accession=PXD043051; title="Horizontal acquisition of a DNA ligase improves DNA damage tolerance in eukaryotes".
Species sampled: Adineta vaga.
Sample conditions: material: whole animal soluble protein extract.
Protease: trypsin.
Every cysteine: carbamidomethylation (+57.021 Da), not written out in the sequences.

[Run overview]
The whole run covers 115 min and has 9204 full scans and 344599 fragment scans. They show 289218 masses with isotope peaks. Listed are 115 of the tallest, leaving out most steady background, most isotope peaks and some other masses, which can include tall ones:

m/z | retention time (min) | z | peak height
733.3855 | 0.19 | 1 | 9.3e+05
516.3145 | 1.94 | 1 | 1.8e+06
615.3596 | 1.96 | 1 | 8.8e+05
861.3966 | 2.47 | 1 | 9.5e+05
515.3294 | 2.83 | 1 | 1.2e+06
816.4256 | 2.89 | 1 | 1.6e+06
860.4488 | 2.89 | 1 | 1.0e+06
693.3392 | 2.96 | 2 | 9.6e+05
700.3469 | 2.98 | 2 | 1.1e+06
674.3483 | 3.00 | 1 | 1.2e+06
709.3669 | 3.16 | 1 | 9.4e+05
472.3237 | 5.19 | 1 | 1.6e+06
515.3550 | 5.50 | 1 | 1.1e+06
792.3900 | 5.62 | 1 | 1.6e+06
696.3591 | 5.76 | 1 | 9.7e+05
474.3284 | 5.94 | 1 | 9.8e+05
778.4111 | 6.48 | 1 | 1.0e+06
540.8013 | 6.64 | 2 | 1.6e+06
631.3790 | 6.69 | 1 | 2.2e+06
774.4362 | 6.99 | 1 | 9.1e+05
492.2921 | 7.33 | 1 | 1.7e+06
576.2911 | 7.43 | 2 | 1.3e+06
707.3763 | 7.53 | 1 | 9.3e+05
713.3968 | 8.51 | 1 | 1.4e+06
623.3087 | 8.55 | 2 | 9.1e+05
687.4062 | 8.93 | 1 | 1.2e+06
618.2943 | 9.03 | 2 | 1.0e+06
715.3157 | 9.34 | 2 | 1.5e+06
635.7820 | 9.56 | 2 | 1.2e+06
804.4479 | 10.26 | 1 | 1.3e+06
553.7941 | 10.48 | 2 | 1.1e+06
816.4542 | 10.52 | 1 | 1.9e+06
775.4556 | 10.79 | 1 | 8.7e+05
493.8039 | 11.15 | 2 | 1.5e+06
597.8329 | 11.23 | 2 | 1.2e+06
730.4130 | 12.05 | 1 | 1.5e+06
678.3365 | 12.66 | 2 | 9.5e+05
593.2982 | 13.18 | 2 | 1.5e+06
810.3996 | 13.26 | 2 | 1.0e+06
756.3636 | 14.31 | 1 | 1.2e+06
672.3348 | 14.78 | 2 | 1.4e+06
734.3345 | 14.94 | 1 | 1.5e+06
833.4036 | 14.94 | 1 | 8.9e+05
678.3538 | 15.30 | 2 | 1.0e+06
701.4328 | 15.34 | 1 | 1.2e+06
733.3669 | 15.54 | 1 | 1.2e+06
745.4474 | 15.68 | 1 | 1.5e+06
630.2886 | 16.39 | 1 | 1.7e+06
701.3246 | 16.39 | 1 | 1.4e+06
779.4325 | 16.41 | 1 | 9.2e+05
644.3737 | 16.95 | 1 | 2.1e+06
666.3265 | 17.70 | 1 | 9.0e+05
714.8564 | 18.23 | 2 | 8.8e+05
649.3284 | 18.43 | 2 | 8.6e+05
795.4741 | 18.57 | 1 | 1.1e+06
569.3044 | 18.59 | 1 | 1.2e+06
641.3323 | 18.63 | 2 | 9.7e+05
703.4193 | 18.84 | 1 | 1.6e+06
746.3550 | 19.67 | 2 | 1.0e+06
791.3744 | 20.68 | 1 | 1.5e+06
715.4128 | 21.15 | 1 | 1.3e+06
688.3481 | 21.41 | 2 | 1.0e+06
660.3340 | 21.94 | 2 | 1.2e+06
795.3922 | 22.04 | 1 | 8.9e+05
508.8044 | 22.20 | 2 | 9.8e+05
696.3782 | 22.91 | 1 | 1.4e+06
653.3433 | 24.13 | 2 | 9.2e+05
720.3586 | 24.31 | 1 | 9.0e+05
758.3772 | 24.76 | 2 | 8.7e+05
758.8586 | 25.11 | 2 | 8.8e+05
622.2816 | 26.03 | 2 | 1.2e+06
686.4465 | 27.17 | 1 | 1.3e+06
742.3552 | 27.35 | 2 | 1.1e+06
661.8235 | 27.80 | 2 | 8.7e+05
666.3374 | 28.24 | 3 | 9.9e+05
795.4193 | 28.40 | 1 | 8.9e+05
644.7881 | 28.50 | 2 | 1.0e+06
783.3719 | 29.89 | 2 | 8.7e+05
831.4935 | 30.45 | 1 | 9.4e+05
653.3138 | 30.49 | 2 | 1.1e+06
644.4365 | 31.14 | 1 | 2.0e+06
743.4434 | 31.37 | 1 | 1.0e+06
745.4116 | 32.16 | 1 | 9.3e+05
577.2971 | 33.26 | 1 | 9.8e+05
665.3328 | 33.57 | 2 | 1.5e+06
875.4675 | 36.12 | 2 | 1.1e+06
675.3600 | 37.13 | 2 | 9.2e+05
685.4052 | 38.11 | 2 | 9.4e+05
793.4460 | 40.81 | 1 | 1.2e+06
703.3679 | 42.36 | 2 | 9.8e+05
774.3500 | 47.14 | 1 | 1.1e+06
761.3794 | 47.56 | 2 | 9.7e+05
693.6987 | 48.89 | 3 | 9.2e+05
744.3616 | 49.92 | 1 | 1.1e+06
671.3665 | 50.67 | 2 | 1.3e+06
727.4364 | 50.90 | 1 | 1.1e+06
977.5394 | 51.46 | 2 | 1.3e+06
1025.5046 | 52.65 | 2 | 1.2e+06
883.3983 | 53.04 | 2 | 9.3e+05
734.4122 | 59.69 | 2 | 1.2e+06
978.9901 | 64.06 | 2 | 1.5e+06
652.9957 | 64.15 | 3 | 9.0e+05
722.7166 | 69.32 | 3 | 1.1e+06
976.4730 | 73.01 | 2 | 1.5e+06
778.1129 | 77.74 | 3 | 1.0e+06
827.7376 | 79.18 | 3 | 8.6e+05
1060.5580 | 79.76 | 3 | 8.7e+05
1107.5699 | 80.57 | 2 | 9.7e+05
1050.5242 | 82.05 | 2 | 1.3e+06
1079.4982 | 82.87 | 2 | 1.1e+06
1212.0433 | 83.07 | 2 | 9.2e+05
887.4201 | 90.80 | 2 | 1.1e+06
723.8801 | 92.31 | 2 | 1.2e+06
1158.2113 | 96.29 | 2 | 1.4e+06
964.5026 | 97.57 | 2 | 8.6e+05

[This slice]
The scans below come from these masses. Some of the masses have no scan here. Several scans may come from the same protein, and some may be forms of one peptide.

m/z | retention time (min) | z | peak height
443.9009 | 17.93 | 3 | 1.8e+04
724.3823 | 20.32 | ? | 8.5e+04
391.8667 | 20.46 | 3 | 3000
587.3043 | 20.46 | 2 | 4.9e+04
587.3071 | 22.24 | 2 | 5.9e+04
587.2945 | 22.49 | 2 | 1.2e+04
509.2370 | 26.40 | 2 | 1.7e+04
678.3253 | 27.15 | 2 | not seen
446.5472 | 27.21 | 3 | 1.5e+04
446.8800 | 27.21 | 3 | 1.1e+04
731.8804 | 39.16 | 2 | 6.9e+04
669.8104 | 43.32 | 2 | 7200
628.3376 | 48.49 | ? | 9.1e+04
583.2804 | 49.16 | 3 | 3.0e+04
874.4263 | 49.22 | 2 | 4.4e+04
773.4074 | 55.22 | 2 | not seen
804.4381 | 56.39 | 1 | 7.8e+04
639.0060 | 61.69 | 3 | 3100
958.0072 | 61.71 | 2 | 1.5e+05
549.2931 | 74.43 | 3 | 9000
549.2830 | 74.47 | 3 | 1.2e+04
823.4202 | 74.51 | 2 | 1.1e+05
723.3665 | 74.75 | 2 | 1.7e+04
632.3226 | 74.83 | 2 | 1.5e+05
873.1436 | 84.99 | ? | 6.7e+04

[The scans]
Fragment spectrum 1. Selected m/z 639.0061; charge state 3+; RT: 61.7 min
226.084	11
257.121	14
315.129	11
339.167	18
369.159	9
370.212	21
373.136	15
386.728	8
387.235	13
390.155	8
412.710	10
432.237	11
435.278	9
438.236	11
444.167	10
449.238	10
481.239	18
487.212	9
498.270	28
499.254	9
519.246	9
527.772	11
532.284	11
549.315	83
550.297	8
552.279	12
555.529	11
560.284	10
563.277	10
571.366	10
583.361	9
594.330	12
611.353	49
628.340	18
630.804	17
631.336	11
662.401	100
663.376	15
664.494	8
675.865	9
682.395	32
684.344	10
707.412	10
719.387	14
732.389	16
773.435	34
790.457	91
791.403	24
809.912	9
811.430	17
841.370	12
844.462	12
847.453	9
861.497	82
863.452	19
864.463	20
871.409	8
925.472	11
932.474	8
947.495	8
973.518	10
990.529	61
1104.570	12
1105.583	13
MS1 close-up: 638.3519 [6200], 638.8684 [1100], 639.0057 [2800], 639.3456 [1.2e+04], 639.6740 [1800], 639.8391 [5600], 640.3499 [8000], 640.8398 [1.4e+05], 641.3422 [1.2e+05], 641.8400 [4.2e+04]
Proposed sequence: LQQQIAENEAQINLFR [99%]
Ions assigned: 315.129 [internal AEN] | 370.212 [b3] | 373.136 [internal ENE] | 435.278 [y3] | 481.239 [b4-NH3] | 498.270 [b4] | 532.284 [y4-NH3] | 549.315 [y4] | 583.361 [a5] | 594.330 [b5-NH3] | 611.353 [b5] | 662.401 [y5] | 682.395 [b6] | 773.435 [y6-NH3] | 790.457 [y6] | 811.430 [b7] | 844.462 [y7-NH3] | 861.497 [y7] | 925.472 [b8] | 973.518 [y8-NH3] | 990.529 [y8] | 1104.570 [y9] | 1105.583 [y9 M+1]

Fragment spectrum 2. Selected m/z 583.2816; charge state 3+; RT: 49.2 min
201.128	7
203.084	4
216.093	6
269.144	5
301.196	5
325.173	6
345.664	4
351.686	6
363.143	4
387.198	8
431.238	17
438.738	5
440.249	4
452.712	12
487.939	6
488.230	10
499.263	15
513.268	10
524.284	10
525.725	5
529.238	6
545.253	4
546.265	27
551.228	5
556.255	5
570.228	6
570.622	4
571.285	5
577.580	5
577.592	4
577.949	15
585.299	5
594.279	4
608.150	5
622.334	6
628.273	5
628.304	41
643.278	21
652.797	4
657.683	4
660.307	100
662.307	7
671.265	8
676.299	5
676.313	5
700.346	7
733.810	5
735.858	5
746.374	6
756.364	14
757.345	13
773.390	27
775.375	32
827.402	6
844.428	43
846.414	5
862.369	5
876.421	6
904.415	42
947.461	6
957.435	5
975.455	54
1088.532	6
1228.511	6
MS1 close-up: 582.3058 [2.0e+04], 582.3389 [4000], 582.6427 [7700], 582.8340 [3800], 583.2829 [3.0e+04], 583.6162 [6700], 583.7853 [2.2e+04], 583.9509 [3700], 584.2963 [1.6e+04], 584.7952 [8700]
Proposed sequence: DIRNEFEALNDQQR [99%]
Ions assigned: 387.198 [y6^2+] | 431.238 [y3] | 452.712 [b7^2+] | 488.230 [b8^2+] | 499.263 [b4] | 529.238 [y4-NH3] | 546.265 [y4] | 628.304 [b5] | 643.278 [y5-NH3] | 660.307 [y5] | 756.364 [y6-NH3] | 773.390 [y6] | 775.375 [b6] | 827.402 [y7-NH3] | 844.428 [y7] | 876.421 [a7] | 904.415 [b7] | 947.461 [a8] | 957.435 [b8-H2O] | 975.455 [b8] | 1088.532 [b9]

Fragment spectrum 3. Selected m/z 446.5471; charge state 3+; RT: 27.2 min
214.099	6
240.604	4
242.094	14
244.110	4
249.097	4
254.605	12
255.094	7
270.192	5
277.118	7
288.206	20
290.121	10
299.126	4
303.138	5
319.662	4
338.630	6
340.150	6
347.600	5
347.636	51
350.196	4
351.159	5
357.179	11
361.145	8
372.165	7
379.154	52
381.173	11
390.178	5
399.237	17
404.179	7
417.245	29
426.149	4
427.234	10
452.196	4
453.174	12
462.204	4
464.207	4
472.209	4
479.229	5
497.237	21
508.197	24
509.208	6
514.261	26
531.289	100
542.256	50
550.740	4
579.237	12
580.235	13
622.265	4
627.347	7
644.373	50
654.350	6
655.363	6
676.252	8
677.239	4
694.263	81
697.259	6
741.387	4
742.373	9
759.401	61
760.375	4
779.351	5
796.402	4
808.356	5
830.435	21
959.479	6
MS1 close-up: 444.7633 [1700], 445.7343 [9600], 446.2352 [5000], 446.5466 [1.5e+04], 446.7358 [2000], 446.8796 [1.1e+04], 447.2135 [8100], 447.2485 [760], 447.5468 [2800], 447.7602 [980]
Proposed sequence: no confident match

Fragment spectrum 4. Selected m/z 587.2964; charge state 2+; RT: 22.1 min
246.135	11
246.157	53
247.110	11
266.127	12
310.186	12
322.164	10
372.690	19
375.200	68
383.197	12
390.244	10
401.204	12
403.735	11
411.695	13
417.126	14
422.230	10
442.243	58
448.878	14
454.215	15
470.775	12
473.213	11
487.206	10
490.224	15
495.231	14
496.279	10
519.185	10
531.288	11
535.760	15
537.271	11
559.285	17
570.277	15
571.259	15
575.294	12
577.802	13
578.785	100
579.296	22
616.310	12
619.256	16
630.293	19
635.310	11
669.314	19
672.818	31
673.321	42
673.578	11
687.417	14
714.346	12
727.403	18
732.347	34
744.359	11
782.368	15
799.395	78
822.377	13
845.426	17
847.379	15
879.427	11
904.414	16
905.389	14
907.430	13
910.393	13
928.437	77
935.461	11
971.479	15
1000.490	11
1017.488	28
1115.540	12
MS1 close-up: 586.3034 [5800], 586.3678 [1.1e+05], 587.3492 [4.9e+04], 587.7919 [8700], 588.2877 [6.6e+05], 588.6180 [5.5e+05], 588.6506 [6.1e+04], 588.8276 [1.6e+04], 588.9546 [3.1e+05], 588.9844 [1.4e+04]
Proposed sequence: RLGDLEDEAR [99%]
Ions assigned: 246.157 [y2] | 310.186 [b3-NH3] | 375.200 [y3] | 442.243 [b4] | 487.206 [internal LEDE] | 490.224 [y4] | 578.785 [prec-NH3^2+] | 619.256 [y5] | 714.346 [y6-H2O] | 732.347 [y6] | 782.368 [b7-NH3] | 799.395 [b7] | 847.379 [y7] | 904.414 [y8] | 928.437 [b8] | 1017.488 [y9]
Likely co-fragmented peptide: RHQHGQYPPPAPSQHYEYR, 4+, precursor 587.78. Ions: 559.285 [b4] | 616.310 [b5] | 630.293 [y4] | 907.430 [b7]

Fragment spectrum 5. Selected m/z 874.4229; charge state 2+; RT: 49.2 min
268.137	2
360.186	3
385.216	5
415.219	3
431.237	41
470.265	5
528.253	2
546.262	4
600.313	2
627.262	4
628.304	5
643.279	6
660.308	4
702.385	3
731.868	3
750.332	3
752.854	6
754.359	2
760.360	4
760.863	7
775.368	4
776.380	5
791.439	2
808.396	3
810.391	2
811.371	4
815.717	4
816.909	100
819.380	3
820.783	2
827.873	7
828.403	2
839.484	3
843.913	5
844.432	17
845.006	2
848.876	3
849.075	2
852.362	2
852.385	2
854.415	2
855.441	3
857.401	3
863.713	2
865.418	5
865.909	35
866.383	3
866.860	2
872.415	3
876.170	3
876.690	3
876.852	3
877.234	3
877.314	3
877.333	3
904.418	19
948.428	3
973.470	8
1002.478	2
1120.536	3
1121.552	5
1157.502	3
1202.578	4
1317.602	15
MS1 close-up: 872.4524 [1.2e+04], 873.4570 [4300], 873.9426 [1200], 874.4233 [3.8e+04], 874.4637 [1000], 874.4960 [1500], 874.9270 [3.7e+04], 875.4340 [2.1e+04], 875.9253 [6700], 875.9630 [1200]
Same neutral mass as scan 2, in a different charge state and at about the same time. Shared peaks include scan 2's b5, b6, b7, y3, y4, y5 and y7.
Proposed sequence: DIRNEFEALNDQQR [99%]
Ions assigned: 385.216 [b3] | 431.237 [y3] | 528.253 [y4-H2O] | 546.262 [y4] | 600.313 [a5] | 628.304 [b5] | 643.279 [y5-NH3] | 660.308 [y5] | 760.360 [y12^2+] | 760.863 [y12^2+ M+1] | 775.368 [b6] | 808.396 [y13-NH3^2+] | 816.909 [y13^2+] | 844.432 [y7] | 865.418 [prec-H2O^2+] | 865.909 [prec-NH3^2+] | 904.418 [b7] | 973.470 [y8] | 1120.536 [y9] | 1202.578 [b10] | 1317.602 [b11]

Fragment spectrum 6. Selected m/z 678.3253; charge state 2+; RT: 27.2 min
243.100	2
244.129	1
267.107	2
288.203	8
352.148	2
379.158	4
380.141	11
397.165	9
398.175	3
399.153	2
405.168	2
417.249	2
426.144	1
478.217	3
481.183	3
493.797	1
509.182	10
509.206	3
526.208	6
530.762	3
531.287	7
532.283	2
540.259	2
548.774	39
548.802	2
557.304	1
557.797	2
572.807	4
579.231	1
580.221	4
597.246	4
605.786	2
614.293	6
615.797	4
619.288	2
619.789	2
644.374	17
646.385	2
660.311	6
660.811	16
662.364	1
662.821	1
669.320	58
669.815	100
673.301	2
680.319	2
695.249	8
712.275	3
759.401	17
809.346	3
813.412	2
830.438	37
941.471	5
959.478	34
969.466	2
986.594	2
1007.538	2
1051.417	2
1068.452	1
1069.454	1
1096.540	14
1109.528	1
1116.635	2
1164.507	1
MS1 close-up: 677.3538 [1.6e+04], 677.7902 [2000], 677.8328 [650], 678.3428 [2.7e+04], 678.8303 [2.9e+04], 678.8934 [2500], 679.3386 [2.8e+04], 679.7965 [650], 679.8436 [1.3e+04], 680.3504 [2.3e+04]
Proposed sequence: QMHEADLNELR [99%]
Ions assigned: 267.107 [internal HE] | 288.203 [y2] | 379.158 [b3-H2O] | 380.141 [b3-NH3] | 397.165 [b3] | 417.249 [y3] | 509.182 [b4-NH3] | 526.208 [b4] | 531.287 [y4] | 540.259 [y9-NH3^2+] | 548.774 [y9^2+] | 579.231 [b5-H2O] | 580.221 [b5-NH3] | 597.246 [b5] | 605.786 [y10-NH3^2+] | 614.293 [y10^2+] | 644.374 [y5] | 669.320 [prec-H2O^2+] | 669.815 [prec-NH3^2+] | 695.249 [b6-NH3] | 712.275 [b6] | 759.401 [y6] | 813.412 [y7-NH3] | 830.438 [y7] | 941.471 [y8-H2O] | 959.478 [y8] | 1051.417 [b9-NH3] | 1068.452 [b9] | 1069.454 [b9 M+1] | 1096.540 [y9] | 1164.507 [b10-NH3]

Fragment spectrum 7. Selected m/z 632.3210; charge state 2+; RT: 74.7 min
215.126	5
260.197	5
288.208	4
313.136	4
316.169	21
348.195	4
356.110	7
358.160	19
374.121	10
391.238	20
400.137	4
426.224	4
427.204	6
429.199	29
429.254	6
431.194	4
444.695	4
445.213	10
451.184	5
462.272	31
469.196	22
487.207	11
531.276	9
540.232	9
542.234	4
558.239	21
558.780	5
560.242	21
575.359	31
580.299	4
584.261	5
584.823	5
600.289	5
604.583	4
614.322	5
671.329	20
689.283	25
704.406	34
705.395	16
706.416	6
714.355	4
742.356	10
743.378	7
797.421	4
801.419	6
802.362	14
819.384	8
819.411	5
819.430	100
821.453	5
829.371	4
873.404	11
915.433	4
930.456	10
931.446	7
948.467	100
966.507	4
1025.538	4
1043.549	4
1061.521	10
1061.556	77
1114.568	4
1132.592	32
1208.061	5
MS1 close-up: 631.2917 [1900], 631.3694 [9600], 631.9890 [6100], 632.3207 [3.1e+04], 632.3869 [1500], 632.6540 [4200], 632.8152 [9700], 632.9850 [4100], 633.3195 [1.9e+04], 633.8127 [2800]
Proposed sequence: MALEDELAMLK [99%]
Ions assigned: 260.197 [y2] | 316.169 [b3] | 356.110 [internal EDE-H2O] | 358.160 [internal LED] | 374.121 [internal EDE] | 391.238 [y3] | 427.204 [b4-H2O] | 429.199 [internal ALED] | 429.254 [internal LAML] | 445.213 [b4] | 462.272 [y4] | 487.207 [internal LEDE] | 531.276 [y9^2+] | 542.234 [b5-H2O] | 560.242 [b5] | 575.359 [y5] | 689.283 [b6] | 704.406 [y6] | 801.419 [y7-H2O] | 802.362 [b7] | 819.430 [y7] | 873.404 [b8] | 930.456 [y8-H2O] | 931.446 [y8-NH3] | 948.467 [y8] | 1043.549 [y9-H2O] | 1061.556 [y9] | 1132.592 [y10]

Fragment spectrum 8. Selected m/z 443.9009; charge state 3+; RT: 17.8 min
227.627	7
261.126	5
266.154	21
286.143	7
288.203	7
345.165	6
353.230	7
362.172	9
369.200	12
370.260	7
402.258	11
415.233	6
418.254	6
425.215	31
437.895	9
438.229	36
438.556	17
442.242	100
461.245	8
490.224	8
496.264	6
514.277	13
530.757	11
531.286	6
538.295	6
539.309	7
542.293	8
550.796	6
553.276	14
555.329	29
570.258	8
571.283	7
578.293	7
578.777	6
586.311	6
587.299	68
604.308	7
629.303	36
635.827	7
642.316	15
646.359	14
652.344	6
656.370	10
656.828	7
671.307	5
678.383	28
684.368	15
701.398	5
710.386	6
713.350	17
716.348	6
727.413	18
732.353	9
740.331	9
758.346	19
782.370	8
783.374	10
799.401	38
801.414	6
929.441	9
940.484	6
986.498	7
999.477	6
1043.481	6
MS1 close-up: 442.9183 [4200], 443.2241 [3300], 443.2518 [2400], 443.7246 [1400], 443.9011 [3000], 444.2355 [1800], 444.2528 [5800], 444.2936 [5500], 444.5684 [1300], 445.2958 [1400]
Compared with scan 4, this peptide measures about 156.10 Da heavier. The peaks in common include scan 4's b4 and b7. Shifted by that mass: scan 4's y2 to 402.258 (y3 here).
Proposed sequence: RLGDLEDEARR [99%]
Ions assigned: 266.154 [y4^2+] | 402.258 [y3] | 425.215 [b4-NH3] | 437.895 [prec-H2O^3+] | 438.229 [prec-NH3^3+] | 442.242 [b4] | 514.277 [y4-NH3] | 530.757 [y9^2+] | 538.295 [b5-NH3] | 555.329 [b5] | 578.293 [b10^2+] | 587.299 [y10^2+] | 629.303 [y5-NH3] | 684.368 [b6] | 758.346 [y6-NH3] | 782.370 [b7-NH3] | 799.401 [b7] | 999.477 [b9] | 1043.481 [y9-NH3]

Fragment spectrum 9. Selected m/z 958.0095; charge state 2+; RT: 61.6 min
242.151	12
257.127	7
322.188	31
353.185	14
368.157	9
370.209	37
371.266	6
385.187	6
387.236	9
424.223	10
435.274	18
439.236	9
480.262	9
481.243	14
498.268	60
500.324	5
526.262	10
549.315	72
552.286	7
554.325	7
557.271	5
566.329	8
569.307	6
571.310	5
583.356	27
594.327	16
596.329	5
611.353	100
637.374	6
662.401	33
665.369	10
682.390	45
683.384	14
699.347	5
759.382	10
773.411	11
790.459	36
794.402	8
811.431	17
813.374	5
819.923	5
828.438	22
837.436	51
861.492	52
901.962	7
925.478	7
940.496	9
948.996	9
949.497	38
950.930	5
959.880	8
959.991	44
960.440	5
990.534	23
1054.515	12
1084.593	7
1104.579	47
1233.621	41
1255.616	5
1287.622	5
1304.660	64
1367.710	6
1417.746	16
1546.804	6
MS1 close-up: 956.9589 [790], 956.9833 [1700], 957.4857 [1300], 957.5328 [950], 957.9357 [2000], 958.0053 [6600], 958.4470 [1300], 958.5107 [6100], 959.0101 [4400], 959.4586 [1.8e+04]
Same neutral mass as scan 1, in a different charge state and at about the same time. The peaks in common include scan 1's b8, y3, y4, y5, y6, y7, y8 and y9.
Proposed sequence: LQQQIAENEAQINLFR [99%]
Ions assigned: 242.151 [b2] | 257.127 [internal QQ] | 322.188 [y2] | 353.185 [b3-NH3] | 370.209 [b3] | 385.187 [internal QQQ] | 435.274 [y3] | 480.262 [b4-H2O] | 481.243 [b4-NH3] | 498.268 [b4] | 549.315 [y4] | 583.356 [a5] | 594.327 [b5-NH3] | 611.353 [b5] | 662.401 [y5] | 665.369 [b6-NH3] | 682.390 [b6] | 773.411 [y13^2+] | 790.459 [y6] | 794.402 [b7-NH3] | 811.431 [b7] | 828.438 [y14-H2O^2+] | 837.436 [y14^2+] | 861.492 [y7] | 925.478 [b8] | 948.996 [prec-H2O^2+] | 949.497 [prec-NH3^2+] | 990.534 [y8] | 1054.515 [b9] | 1104.579 [y9] | 1233.621 [y10] | 1287.622 [y11-NH3] | 1304.660 [y11] | 1417.746 [y12]

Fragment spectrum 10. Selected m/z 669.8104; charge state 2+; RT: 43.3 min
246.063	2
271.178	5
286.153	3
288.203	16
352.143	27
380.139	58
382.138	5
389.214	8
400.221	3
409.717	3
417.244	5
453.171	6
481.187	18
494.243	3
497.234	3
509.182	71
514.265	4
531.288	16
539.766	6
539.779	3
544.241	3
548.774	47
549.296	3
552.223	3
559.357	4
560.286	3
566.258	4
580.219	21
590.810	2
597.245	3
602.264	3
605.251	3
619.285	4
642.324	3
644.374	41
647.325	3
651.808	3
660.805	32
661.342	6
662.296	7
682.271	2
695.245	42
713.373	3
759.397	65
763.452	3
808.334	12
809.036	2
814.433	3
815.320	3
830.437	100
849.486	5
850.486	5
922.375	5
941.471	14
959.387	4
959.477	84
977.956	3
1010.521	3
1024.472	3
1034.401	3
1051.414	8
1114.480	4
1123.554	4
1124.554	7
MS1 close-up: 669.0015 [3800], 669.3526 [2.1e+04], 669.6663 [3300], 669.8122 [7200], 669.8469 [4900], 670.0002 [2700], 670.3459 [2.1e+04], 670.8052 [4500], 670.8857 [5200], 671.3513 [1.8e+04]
Against scan 6, this peptide measures about 17.03 Da lighter. Recurring here: scan 6's y2, y3, y4, y5, y6, y7, y8 and y9^2+. Moved by the same mass: scan 6's b3 to 380.139, b4 to 509.182, b5 to 580.219, b6 to 695.245, b9 to 1051.414.
Proposed sequence: [Gln->pyro-Glu]-QMHEADLNELR [99%]
Ions assigned: 271.178 [y2-NH3] | 288.203 [y2] | 352.143 [a3] | 380.139 [b3] | 400.221 [y3-NH3] | 417.244 [y3] | 453.171 [b8-NH3^2+] | 481.187 [a4] | 509.182 [b4] | 514.265 [y4-NH3] | 531.288 [y4] | 539.766 [y9-H2O^2+] | 548.774 [y9^2+] | 552.223 [a5] | 580.219 [b5] | 644.374 [y5] | 660.805 [prec-H2O^2+] | 695.245 [b6] | 759.397 [y6] | 808.334 [b7] | 830.437 [y7] | 922.375 [b8] | 941.471 [y8-H2O] | 959.477 [y8] | 1034.401 [b9-NH3] | 1051.414 [b9]

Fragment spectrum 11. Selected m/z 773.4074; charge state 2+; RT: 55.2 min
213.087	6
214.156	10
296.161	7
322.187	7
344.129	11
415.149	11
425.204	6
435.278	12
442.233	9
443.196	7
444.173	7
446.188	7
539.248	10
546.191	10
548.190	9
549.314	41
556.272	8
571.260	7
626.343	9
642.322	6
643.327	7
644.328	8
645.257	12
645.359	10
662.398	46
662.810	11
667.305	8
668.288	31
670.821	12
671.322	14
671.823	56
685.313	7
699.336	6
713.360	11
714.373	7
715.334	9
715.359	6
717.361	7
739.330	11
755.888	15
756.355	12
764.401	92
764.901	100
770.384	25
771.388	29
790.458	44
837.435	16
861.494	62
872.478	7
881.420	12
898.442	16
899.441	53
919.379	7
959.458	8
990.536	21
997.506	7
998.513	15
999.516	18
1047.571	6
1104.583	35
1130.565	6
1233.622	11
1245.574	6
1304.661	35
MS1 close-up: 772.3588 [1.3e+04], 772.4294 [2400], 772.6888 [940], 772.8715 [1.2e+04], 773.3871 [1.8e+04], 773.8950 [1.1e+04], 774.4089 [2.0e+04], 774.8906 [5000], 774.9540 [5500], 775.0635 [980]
Relative to scan 1, this peptide measures about 369.20 Da lighter. Shared peaks include scan 1's y4, y5, y6, y7, y8 and y9. Moved by the same mass: scan 1's b7 to 442.233 (b4 here), b8 to 556.272 (b5 here).
Proposed sequence: QIAENEAQINLFR [99%]
Ions assigned: 214.156 [a2] | 296.161 [b3-NH3] | 322.187 [y2] | 425.204 [b4-NH3] | 442.233 [b4] | 444.173 [internal AENE] | 539.248 [b5-NH3] | 549.314 [y4] | 556.272 [b5] | 644.328 [y11-NH3^2+] | 662.398 [y5] | 667.305 [b6-H2O] | 668.288 [b6-NH3] | 685.313 [b6] | 739.330 [b7-NH3] | 756.355 [b7] | 764.401 [prec-H2O^2+] | 764.901 [prec-H2O^2+ M+1] | 790.458 [y6] | 861.494 [y7] | 990.536 [y8] | 997.506 [b9] | 1104.583 [y9] | 1233.622 [y10] | 1304.661 [y11]

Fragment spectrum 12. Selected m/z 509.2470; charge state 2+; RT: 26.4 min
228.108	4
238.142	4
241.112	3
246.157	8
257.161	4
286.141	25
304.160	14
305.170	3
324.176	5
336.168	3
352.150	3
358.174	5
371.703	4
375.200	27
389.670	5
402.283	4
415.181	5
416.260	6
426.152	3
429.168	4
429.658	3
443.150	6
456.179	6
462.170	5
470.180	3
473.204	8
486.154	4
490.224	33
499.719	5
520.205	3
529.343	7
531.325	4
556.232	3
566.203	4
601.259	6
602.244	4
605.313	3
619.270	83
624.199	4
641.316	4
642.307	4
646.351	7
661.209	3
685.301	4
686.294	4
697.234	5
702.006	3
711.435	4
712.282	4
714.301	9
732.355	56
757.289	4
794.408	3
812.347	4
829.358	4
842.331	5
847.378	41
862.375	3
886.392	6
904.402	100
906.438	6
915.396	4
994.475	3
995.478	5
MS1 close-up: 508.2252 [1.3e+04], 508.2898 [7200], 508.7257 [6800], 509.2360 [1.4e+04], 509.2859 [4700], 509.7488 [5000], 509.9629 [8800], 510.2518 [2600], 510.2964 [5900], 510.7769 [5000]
Compared with scan 4, this peptide measures about 156.10 Da lighter. The peaks in common include scan 4's y2, y3, y4, y5, y6, y7 and y8. Shifted by that mass: scan 4's b4 to 286.141 (b3 here).
Proposed sequence: LGDLEDEAR [99%]
Ions assigned: 246.157 [y2] | 286.141 [b3] | 358.174 [y3-NH3] | 375.200 [y3] | 415.181 [internal GDLE] | 473.204 [y4-NH3] | 490.224 [y4] | 601.259 [y5-H2O] | 602.244 [y5-NH3] | 619.270 [y5] | 732.355 [y6] | 847.378 [y7] | 886.392 [y8-H2O] | 904.402 [y8]

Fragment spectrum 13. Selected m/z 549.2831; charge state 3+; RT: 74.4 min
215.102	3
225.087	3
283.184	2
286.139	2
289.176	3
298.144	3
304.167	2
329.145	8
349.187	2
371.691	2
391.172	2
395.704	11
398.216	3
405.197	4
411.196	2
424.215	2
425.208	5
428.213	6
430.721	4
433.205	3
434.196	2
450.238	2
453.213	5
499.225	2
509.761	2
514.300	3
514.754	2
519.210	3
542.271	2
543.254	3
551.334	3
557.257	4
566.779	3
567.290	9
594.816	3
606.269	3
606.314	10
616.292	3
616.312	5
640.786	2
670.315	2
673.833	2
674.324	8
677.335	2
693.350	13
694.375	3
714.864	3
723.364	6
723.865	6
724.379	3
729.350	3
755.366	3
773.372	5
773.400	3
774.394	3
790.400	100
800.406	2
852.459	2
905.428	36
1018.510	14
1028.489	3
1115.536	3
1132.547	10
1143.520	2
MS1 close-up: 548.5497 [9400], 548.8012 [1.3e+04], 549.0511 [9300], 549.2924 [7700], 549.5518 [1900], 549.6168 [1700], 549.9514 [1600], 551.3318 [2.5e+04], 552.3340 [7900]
Proposed sequence: TVVDVNLDPSHFFR [99%]
Ions assigned: 215.102 [internal VD] | 329.145 [internal DVN] | 395.704 [y6^2+] | 428.213 [internal VDVN] | 453.213 [y7^2+] | 509.761 [y8^2+] | 566.779 [y9^2+] | 606.314 [y4] | 616.292 [internal PSHFF] | 616.312 [y10^2+] | 673.833 [y11^2+] | 693.350 [y5] | 723.364 [y12^2+] | 723.865 [y12^2+ M+1] | 724.379 [b7-NH3] | 773.372 [y6-NH3] | 790.400 [y6] | 905.428 [y7] | 1018.510 [y8] | 1115.536 [y9-NH3] | 1132.547 [y9]

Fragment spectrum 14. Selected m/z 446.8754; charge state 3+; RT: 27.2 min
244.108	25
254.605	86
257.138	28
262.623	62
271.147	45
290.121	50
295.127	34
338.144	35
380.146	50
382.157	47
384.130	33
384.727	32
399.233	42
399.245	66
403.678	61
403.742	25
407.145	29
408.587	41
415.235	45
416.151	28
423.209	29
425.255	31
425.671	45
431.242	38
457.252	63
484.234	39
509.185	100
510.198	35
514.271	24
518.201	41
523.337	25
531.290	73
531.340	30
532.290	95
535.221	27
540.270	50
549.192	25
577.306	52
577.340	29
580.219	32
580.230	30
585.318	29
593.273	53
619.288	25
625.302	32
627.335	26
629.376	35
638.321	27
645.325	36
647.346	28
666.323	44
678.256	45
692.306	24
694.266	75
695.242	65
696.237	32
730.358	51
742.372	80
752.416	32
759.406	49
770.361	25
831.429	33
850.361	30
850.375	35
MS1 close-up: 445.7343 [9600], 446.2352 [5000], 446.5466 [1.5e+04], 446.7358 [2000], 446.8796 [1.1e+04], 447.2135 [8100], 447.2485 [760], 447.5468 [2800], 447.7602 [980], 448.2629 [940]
Same neutral mass as scan 10, at another charge, but 16 min earlier. The peaks in common include that scan's b3, b4, b5, b6, y4 and y6.
Proposed sequence: [Gln->pyro-Glu]-QMHEADLNELR [95%]
Ions assigned: 257.138 [y4-H2O^2+] | 380.146 [b3] | 399.233 [y3-H2O] | 509.185 [b4] | 514.271 [y4-NH3] | 531.290 [y4] | 540.270 [y9-NH3^2+] | 580.219 [b5] | 627.335 [y5-NH3] | 695.242 [b6] | 742.372 [y6-NH3] | 759.406 [y6]

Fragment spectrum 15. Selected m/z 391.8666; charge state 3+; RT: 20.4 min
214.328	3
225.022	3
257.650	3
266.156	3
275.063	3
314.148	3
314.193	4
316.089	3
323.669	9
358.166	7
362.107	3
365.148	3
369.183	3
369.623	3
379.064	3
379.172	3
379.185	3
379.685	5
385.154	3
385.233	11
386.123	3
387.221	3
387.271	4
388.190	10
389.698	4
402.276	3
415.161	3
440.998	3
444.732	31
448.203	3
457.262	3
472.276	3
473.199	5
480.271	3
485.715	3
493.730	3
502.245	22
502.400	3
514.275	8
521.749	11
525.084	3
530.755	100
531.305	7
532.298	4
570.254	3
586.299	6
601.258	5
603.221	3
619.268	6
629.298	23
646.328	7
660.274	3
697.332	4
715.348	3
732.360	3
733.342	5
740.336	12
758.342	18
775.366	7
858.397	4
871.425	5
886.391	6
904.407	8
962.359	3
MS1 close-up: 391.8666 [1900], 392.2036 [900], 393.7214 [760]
Relative to scan 12, this peptide measures about 156.10 Da heavier. Shifted by that mass: that scan's y3 to 531.305 (y4 here), y4 to 646.328 (y5 here), y5 to 775.366 (y6 here).
Proposed sequence: LGDLEDEARR [99%]
Ions assigned: 266.156 [y4^2+] | 314.193 [y2-NH3] | 323.669 [y5^2+] | 379.185 [y6-H2O^2+] | 385.233 [y3-NH3] | 388.190 [y6^2+] | 444.732 [y7^2+] | 493.730 [y8-NH3^2+] | 502.245 [y8^2+] | 514.275 [y4-NH3] | 521.749 [y9-H2O^2+] | 530.755 [y9^2+] | 531.305 [y4] | 629.298 [y5-NH3] | 646.328 [y5] | 758.342 [y6-NH3] | 775.366 [y6] | 871.425 [y7-NH3]

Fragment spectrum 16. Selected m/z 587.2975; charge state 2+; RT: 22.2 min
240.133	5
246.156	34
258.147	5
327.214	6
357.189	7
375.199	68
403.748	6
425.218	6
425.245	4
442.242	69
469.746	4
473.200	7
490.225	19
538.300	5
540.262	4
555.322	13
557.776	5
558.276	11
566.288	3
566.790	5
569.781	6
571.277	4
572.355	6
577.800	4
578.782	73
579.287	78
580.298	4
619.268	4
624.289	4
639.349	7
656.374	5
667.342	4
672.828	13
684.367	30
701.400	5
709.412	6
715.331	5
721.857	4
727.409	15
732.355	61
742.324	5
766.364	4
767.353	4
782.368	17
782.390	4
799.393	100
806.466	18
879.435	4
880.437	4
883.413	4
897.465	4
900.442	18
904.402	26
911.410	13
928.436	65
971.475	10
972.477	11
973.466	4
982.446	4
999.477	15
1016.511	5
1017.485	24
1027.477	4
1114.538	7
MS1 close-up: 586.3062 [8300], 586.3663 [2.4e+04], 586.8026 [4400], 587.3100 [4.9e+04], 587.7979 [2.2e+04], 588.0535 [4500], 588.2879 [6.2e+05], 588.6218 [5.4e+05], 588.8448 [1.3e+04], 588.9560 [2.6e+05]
Same precursor as scan 4 and at about the same time. Shared peaks include scan 4's b8, y2, y3, y4, y5, y6, y8 and y9.
Proposed sequence: RLGDLEDEAR [99%]
Ions assigned: 246.156 [y2] | 327.214 [b3] | 357.189 [y3-H2O] | 375.199 [y3] | 425.218 [b4-NH3] | 442.242 [b4] | 473.200 [y4-NH3] | 490.225 [y4] | 538.300 [b5-NH3] | 555.322 [b5] | 578.782 [prec-NH3^2+] | 579.287 [prec-NH3^2+ M+1] | 619.268 [y5] | 656.374 [a6] | 667.342 [b6-NH3] | 684.367 [b6] | 715.331 [y6-NH3] | 732.355 [y6] | 782.368 [b7-NH3] | 799.393 [b7] | 900.442 [a8] | 904.402 [y8] | 911.410 [b8-NH3] | 928.436 [b8] | 971.475 [a9] | 972.477 [a9 M+1] | 982.446 [b9-NH3] | 999.477 [b9] | 1017.485 [y9]

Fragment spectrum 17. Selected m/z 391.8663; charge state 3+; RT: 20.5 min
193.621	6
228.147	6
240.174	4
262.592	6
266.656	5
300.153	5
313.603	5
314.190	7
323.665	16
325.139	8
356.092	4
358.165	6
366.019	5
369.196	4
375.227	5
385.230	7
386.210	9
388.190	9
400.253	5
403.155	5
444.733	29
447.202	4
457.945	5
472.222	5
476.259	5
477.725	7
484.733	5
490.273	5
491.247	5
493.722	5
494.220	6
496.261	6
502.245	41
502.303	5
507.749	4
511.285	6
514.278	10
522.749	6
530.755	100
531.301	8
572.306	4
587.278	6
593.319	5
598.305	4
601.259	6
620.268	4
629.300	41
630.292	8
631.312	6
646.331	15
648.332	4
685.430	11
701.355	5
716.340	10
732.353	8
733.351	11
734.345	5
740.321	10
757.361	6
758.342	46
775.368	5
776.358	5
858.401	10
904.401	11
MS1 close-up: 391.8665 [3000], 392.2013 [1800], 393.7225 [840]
Same precursor as scan 15 and at about the same time. Recurring here: scan 15's y4, y5, y5^2+, y6, y6^2+, y7^2+, y8^2+ and y9^2+.
Proposed sequence: LGDLEDEARR [99%]
Ions assigned: 228.147 [internal AR] | 314.190 [y2-NH3] | 323.665 [y5^2+] | 358.165 [internal DLE] | 385.230 [y3-NH3] | 388.190 [y6^2+] | 444.733 [y7^2+] | 502.245 [y8^2+] | 514.278 [y4-NH3] | 530.755 [y9^2+] | 531.301 [y4] | 629.300 [y5-NH3] | 646.331 [y5] | 757.361 [y6-H2O] | 758.342 [y6-NH3] | 775.368 [y6]

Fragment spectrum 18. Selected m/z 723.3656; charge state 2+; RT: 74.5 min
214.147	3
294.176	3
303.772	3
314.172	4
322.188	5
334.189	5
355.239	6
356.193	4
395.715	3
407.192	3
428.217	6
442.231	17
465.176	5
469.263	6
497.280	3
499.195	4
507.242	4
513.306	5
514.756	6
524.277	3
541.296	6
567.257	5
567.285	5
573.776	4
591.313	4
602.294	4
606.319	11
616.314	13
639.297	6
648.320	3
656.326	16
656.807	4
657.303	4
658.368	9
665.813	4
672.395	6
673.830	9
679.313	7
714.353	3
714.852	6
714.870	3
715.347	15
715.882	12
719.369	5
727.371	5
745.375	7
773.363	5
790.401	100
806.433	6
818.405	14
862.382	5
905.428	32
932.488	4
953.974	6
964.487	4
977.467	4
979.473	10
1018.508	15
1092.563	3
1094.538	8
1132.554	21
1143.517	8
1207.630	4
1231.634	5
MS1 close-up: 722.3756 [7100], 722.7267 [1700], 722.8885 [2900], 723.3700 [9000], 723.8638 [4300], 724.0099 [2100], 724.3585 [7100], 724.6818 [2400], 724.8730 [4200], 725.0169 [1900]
Against scan 13, this peptide measures about 200.11 Da lighter. Shared peaks include that scan's y4, y6, y7, y8, y9, y10^2+ and y11^2+.
Proposed sequence: VDVNLDPSHFFR [99%]
Ions assigned: 314.172 [b3] | 322.188 [y2] | 428.217 [b4] | 442.231 [internal DVNL] | 469.263 [y3] | 513.306 [a5] | 524.277 [b5-NH3] | 541.296 [b5] | 606.319 [y4] | 616.314 [y10^2+] | 639.297 [b6-NH3] | 656.326 [b6] | 673.830 [y11^2+] | 714.353 [prec-H2O^2+] | 714.852 [prec-NH3^2+] | 773.363 [y6-NH3] | 790.401 [y6] | 905.428 [y7] | 977.467 [b9] | 1018.508 [y8] | 1132.554 [y9] | 1231.634 [y10]

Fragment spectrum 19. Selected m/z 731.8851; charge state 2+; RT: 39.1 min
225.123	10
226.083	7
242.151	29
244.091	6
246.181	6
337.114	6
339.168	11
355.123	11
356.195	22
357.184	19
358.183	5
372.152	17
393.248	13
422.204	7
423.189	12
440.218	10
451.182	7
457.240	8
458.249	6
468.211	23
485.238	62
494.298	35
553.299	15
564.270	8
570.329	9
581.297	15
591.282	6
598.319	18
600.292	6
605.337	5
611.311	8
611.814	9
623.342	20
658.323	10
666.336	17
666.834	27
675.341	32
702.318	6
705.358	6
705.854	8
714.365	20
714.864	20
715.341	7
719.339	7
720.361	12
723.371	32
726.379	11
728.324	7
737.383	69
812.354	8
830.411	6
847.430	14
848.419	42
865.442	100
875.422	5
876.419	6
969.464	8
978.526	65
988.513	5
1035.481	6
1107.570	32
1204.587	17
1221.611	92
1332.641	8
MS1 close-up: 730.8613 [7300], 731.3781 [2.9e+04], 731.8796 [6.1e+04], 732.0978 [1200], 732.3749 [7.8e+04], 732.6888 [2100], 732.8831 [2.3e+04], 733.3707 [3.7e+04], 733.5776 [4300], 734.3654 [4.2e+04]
Proposed sequence: LQNEIQNETFVK [99%]
Ions assigned: 225.123 [b2-NH3] | 226.083 [internal NE-H2O] | 242.151 [b2] | 244.091 [internal NE] | 246.181 [y2] | 339.168 [b3-NH3] | 356.195 [b3] | 372.152 [internal QNE] | 393.248 [y3] | 457.240 [a4] | 468.211 [b4-NH3] | 485.238 [b4] | 494.298 [y4] | 570.329 [a5] | 581.297 [b5-NH3] | 598.319 [b5] | 605.337 [y5-H2O] | 611.311 [y10^2+] | 611.814 [y10^2+ M+1] | 623.342 [y5] | 666.336 [y11-H2O^2+] | 666.834 [y11-H2O^2+ M+1] | 675.341 [y11^2+] | 720.361 [y6-NH3] | 723.371 [prec-NH3^2+] | 726.379 [b6] | 737.383 [y6] | 847.430 [y7-H2O] | 848.419 [y7-NH3] | 865.442 [y7] | 969.464 [b8] | 978.526 [y8] | 1107.570 [y9] | 1204.587 [y10-NH3] | 1221.611 [y10] | 1332.641 [y11-NH3]

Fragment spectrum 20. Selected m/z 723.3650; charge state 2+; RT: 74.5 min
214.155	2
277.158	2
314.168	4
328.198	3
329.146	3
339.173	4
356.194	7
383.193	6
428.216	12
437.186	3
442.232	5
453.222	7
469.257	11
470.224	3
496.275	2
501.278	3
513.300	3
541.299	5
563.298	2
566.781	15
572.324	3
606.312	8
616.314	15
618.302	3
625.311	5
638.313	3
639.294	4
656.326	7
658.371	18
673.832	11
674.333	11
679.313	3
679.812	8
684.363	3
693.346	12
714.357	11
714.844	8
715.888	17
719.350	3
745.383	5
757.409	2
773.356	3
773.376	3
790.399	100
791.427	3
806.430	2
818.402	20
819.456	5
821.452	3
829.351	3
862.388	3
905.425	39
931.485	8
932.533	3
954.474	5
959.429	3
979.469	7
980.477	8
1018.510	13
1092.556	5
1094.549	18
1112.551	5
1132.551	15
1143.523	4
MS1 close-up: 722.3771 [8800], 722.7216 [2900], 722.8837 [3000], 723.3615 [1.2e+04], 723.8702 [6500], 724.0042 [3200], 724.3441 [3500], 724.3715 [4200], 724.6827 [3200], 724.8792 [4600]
Same precursor as scan 18 and at about the same time. The peaks in common include scan 18's y3, y4, y6, y7, y8, y9, y10^2+ and y11^2+.
Proposed sequence: VDVNLDPSHFFR [99%]
Ions assigned: 314.168 [b3] | 329.146 [internal DVN] | 428.216 [b4] | 442.232 [internal DVNL] | 453.222 [y7^2+] | 469.257 [y3] | 513.300 [a5] | 541.299 [b5] | 566.781 [y9^2+] | 606.312 [y4] | 616.314 [y10^2+] | 638.313 [b6-H2O] | 639.294 [b6-NH3] | 656.326 [b6] | 673.832 [y11^2+] | 674.333 [y11^2+ M+1] | 693.346 [y5] | 714.357 [prec-H2O^2+] | 714.844 [prec-NH3^2+] | 773.376 [y6-NH3] | 790.399 [y6] | 905.425 [y7] | 1018.510 [y8] | 1132.551 [y9]

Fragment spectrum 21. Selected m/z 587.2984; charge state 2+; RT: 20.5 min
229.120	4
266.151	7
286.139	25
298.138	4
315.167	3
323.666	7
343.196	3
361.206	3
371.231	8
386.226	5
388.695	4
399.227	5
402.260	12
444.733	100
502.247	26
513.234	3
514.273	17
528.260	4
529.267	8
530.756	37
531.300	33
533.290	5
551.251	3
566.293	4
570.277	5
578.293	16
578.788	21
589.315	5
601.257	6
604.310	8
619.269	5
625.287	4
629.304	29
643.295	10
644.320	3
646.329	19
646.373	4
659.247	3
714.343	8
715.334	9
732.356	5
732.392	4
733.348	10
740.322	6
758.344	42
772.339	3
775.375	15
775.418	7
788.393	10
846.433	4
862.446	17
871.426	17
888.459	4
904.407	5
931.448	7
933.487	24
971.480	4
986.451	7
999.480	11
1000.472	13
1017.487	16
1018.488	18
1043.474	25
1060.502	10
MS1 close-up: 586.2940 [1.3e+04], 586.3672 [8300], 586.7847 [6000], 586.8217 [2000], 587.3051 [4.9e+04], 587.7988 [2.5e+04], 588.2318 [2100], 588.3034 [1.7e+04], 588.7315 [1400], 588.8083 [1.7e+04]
The same neutral mass as scan 15, at another charge and at about the same time. The peaks in common include that scan's y4, y5, y5^2+, y6, y7^2+, y8^2+ and y9^2+.
Proposed sequence: LGDLEDEARR [99%]
Ions assigned: 229.120 [internal DL] | 286.139 [b3] | 323.666 [y5^2+] | 371.231 [a4] | 399.227 [b4] | 402.260 [y3] | 444.733 [y7^2+] | 502.247 [y8^2+] | 514.273 [y4-NH3] | 528.260 [b5] | 530.756 [y9^2+] | 531.300 [y4] | 578.293 [prec-H2O^2+] | 578.788 [prec-NH3^2+] | 625.287 [b6-H2O] | 629.304 [y5-NH3] | 643.295 [b6] | 646.329 [y5] | 758.344 [y6-NH3] | 772.339 [b7] | 775.375 [y6] | 871.426 [y7-NH3] | 888.459 [y7] | 971.480 [a9] | 986.451 [y8-NH3] | 999.480 [b9] | 1043.474 [y9-NH3] | 1060.502 [y9]

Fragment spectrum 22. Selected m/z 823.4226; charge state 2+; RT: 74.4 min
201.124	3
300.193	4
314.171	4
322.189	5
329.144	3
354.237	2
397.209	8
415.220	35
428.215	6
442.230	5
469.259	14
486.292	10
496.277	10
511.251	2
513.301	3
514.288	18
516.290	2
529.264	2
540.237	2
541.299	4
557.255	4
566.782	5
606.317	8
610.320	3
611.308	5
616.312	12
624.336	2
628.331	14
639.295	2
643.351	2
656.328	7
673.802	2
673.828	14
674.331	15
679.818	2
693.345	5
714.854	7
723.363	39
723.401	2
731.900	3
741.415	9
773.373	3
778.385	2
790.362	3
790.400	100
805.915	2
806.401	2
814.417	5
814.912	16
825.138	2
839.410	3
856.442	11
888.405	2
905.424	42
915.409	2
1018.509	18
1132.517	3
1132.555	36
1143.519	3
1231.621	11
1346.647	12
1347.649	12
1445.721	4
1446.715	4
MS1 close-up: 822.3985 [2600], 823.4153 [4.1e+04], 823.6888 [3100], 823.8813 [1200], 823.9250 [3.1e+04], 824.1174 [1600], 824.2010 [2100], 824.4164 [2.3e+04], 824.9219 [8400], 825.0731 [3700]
The same neutral mass as scan 13, at another charge and at about the same time. The peaks in common include that scan's y6, y7, y8, y9, y9^2+, y10^2+, y11^2+ and y12^2+.
Proposed sequence: TVVDVNLDPSHFFR [99%]
Ions assigned: 201.124 [b2] | 300.193 [b3] | 314.171 [internal VVD] | 322.189 [y2] | 329.144 [internal DVN] | 397.209 [b4-H2O] | 415.220 [b4] | 428.215 [internal VDVN] | 442.230 [internal DVNL] | 469.259 [y3] | 486.292 [a5] | 496.277 [b5-H2O] | 514.288 [b5] | 566.782 [y9^2+] | 606.317 [y4] | 610.320 [b6-H2O] | 611.308 [b6-NH3] | 616.312 [y10^2+] | 628.331 [b6] | 673.828 [y11^2+] | 674.331 [y11^2+ M+1] | 693.345 [y5] | 714.854 [y12-NH3^2+] | 723.363 [y12^2+] | 723.401 [b7-H2O] | 741.415 [b7] | 773.373 [y6-NH3] | 790.400 [y6] | 814.417 [prec-H2O^2+] | 814.912 [prec-NH3^2+] | 839.410 [b8-NH3] | 856.442 [b8] | 888.405 [y7-NH3] | 905.424 [y7] | 1018.509 [y8] | 1132.555 [y9] | 1231.621 [y10] | 1346.647 [y11] | 1347.649 [y11 M+1] | 1445.721 [y12] | 1446.715 [y12 M+1]

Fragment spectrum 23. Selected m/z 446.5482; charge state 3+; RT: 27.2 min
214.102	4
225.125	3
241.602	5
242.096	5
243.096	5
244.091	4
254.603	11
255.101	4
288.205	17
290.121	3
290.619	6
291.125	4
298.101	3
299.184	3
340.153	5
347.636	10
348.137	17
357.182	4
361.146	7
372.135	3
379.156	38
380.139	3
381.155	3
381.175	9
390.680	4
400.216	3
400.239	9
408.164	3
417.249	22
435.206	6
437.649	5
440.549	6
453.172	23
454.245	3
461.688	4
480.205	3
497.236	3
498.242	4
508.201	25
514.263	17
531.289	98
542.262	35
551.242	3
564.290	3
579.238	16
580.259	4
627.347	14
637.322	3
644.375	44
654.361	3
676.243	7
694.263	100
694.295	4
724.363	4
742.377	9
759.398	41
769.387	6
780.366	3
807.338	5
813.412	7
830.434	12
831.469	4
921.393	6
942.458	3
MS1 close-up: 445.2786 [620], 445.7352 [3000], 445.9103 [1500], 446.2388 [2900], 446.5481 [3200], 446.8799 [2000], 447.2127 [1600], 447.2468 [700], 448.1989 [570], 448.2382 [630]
Against scan 6, the neutral mass is about 18.01 Da lighter. Recurring here: that scan's y2, y3, y4, y5, y6 and y7. Shifted by that mass: that scan's b4 to 508.201, b5 to 579.238, b6 to 694.263.
Proposed sequence: QMHE[Dehydrated]ADLNELR [80%]; alternatively none of these [20%]
Ions assigned: 242.096 [b2-H2O] | 244.091 [internal NE] | 254.603 [b4^2+] | 288.205 [y2] | 290.121 [b5^2+] | 347.636 [b6^2+] | 379.156 [b3-H2O] | 380.139 [b3-NH3] | 400.216 [y3-NH3] | 417.249 [y3] | 440.549 [prec-H2O^3+] | 480.205 [a4] | 508.201 [b4] | 514.263 [y4-NH3] | 531.289 [y4] | 551.242 [a5] | 579.238 [b5] | 627.347 [y5-NH3] | 644.375 [y5] | 676.243 [b6-H2O] | 694.263 [b6] | 742.377 [y6-NH3] | 759.398 [y6] | 807.338 [b7] | 813.412 [y7-NH3] | 830.434 [y7] | 921.393 [b8]

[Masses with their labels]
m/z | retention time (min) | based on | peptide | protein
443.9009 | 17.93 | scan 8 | RLGDLEDEARR | IF rod domain-containing protein (A0A813RAY7)
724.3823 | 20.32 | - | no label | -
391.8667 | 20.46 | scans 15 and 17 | LGDLEDEARR | IF rod domain-containing protein (A0A813RAY7)
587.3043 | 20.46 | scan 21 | LGDLEDEARR | IF rod domain-containing protein (A0A813RAY7)
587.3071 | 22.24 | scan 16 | RLGDLEDEAR | IF rod domain-containing protein (A0A813RAY7)
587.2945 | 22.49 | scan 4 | RLGDLEDEAR | IF rod domain-containing protein (A0A813RAY7)
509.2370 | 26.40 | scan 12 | LGDLEDEAR | IF rod domain-containing protein (A0A813RAY7)
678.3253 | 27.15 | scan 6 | QMHEADLNELR | IF rod domain-containing protein (A0A813RAY7)
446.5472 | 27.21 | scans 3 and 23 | QMHE[Dehydrated]ADLNELR (uncertain) | IF rod domain-containing protein (A0A813RAY7), if the peptide is right
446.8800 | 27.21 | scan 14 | [Gln->pyro-Glu]-QMHEADLNELR | IF rod domain-containing protein (A0A813RAY7)
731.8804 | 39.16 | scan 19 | LQNEIQNETFVK | IF rod domain-containing protein (A0A813RAY7)
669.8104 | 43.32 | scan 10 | [Gln->pyro-Glu]-QMHEADLNELR | IF rod domain-containing protein (A0A813RAY7)
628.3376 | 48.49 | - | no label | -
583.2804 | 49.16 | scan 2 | DIRNEFEALNDQQR | IF rod domain-containing protein (A0A813RAY7)
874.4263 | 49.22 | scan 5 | DIRNEFEALNDQQR | IF rod domain-containing protein (A0A813RAY7)
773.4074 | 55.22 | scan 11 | QIAENEAQINLFR | IF rod domain-containing protein (A0A813RAY7)
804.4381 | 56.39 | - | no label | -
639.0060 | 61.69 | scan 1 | LQQQIAENEAQINLFR | IF rod domain-containing protein (A0A813RAY7)
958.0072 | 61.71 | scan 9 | LQQQIAENEAQINLFR | IF rod domain-containing protein (A0A813RAY7)
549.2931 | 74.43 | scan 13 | TVVDVNLDPSHFFR | IF rod domain-containing protein (A0A813RAY7)
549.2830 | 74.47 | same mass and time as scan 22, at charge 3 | TVVDVNLDPSHFFR | IF rod domain-containing protein (A0A813RAY7)
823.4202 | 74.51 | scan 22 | TVVDVNLDPSHFFR | IF rod domain-containing protein (A0A813RAY7)
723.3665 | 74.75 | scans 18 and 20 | VDVNLDPSHFFR | IF rod domain-containing protein (A0A813RAY7)
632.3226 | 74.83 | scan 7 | MALEDELAMLK | IF rod domain-containing protein (A0A813RAY7)
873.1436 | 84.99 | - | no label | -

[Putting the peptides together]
- Scans 1, 2, 4, 5, 6, 7, 8, 9, 10, 11, 12, 13, 14, 15, 16, 17, 18, 19, 20, 21 and 22: 12 peptides of IF rod domain-containing protein (EDS130_LOCUS3752, A0A813RAY7, Adineta ricciae). These scans cover residues 208-223, 225-235, 250-261, 269-290, 590-603 and 612-625 of its 844 residues. Scan 23 may belong here too.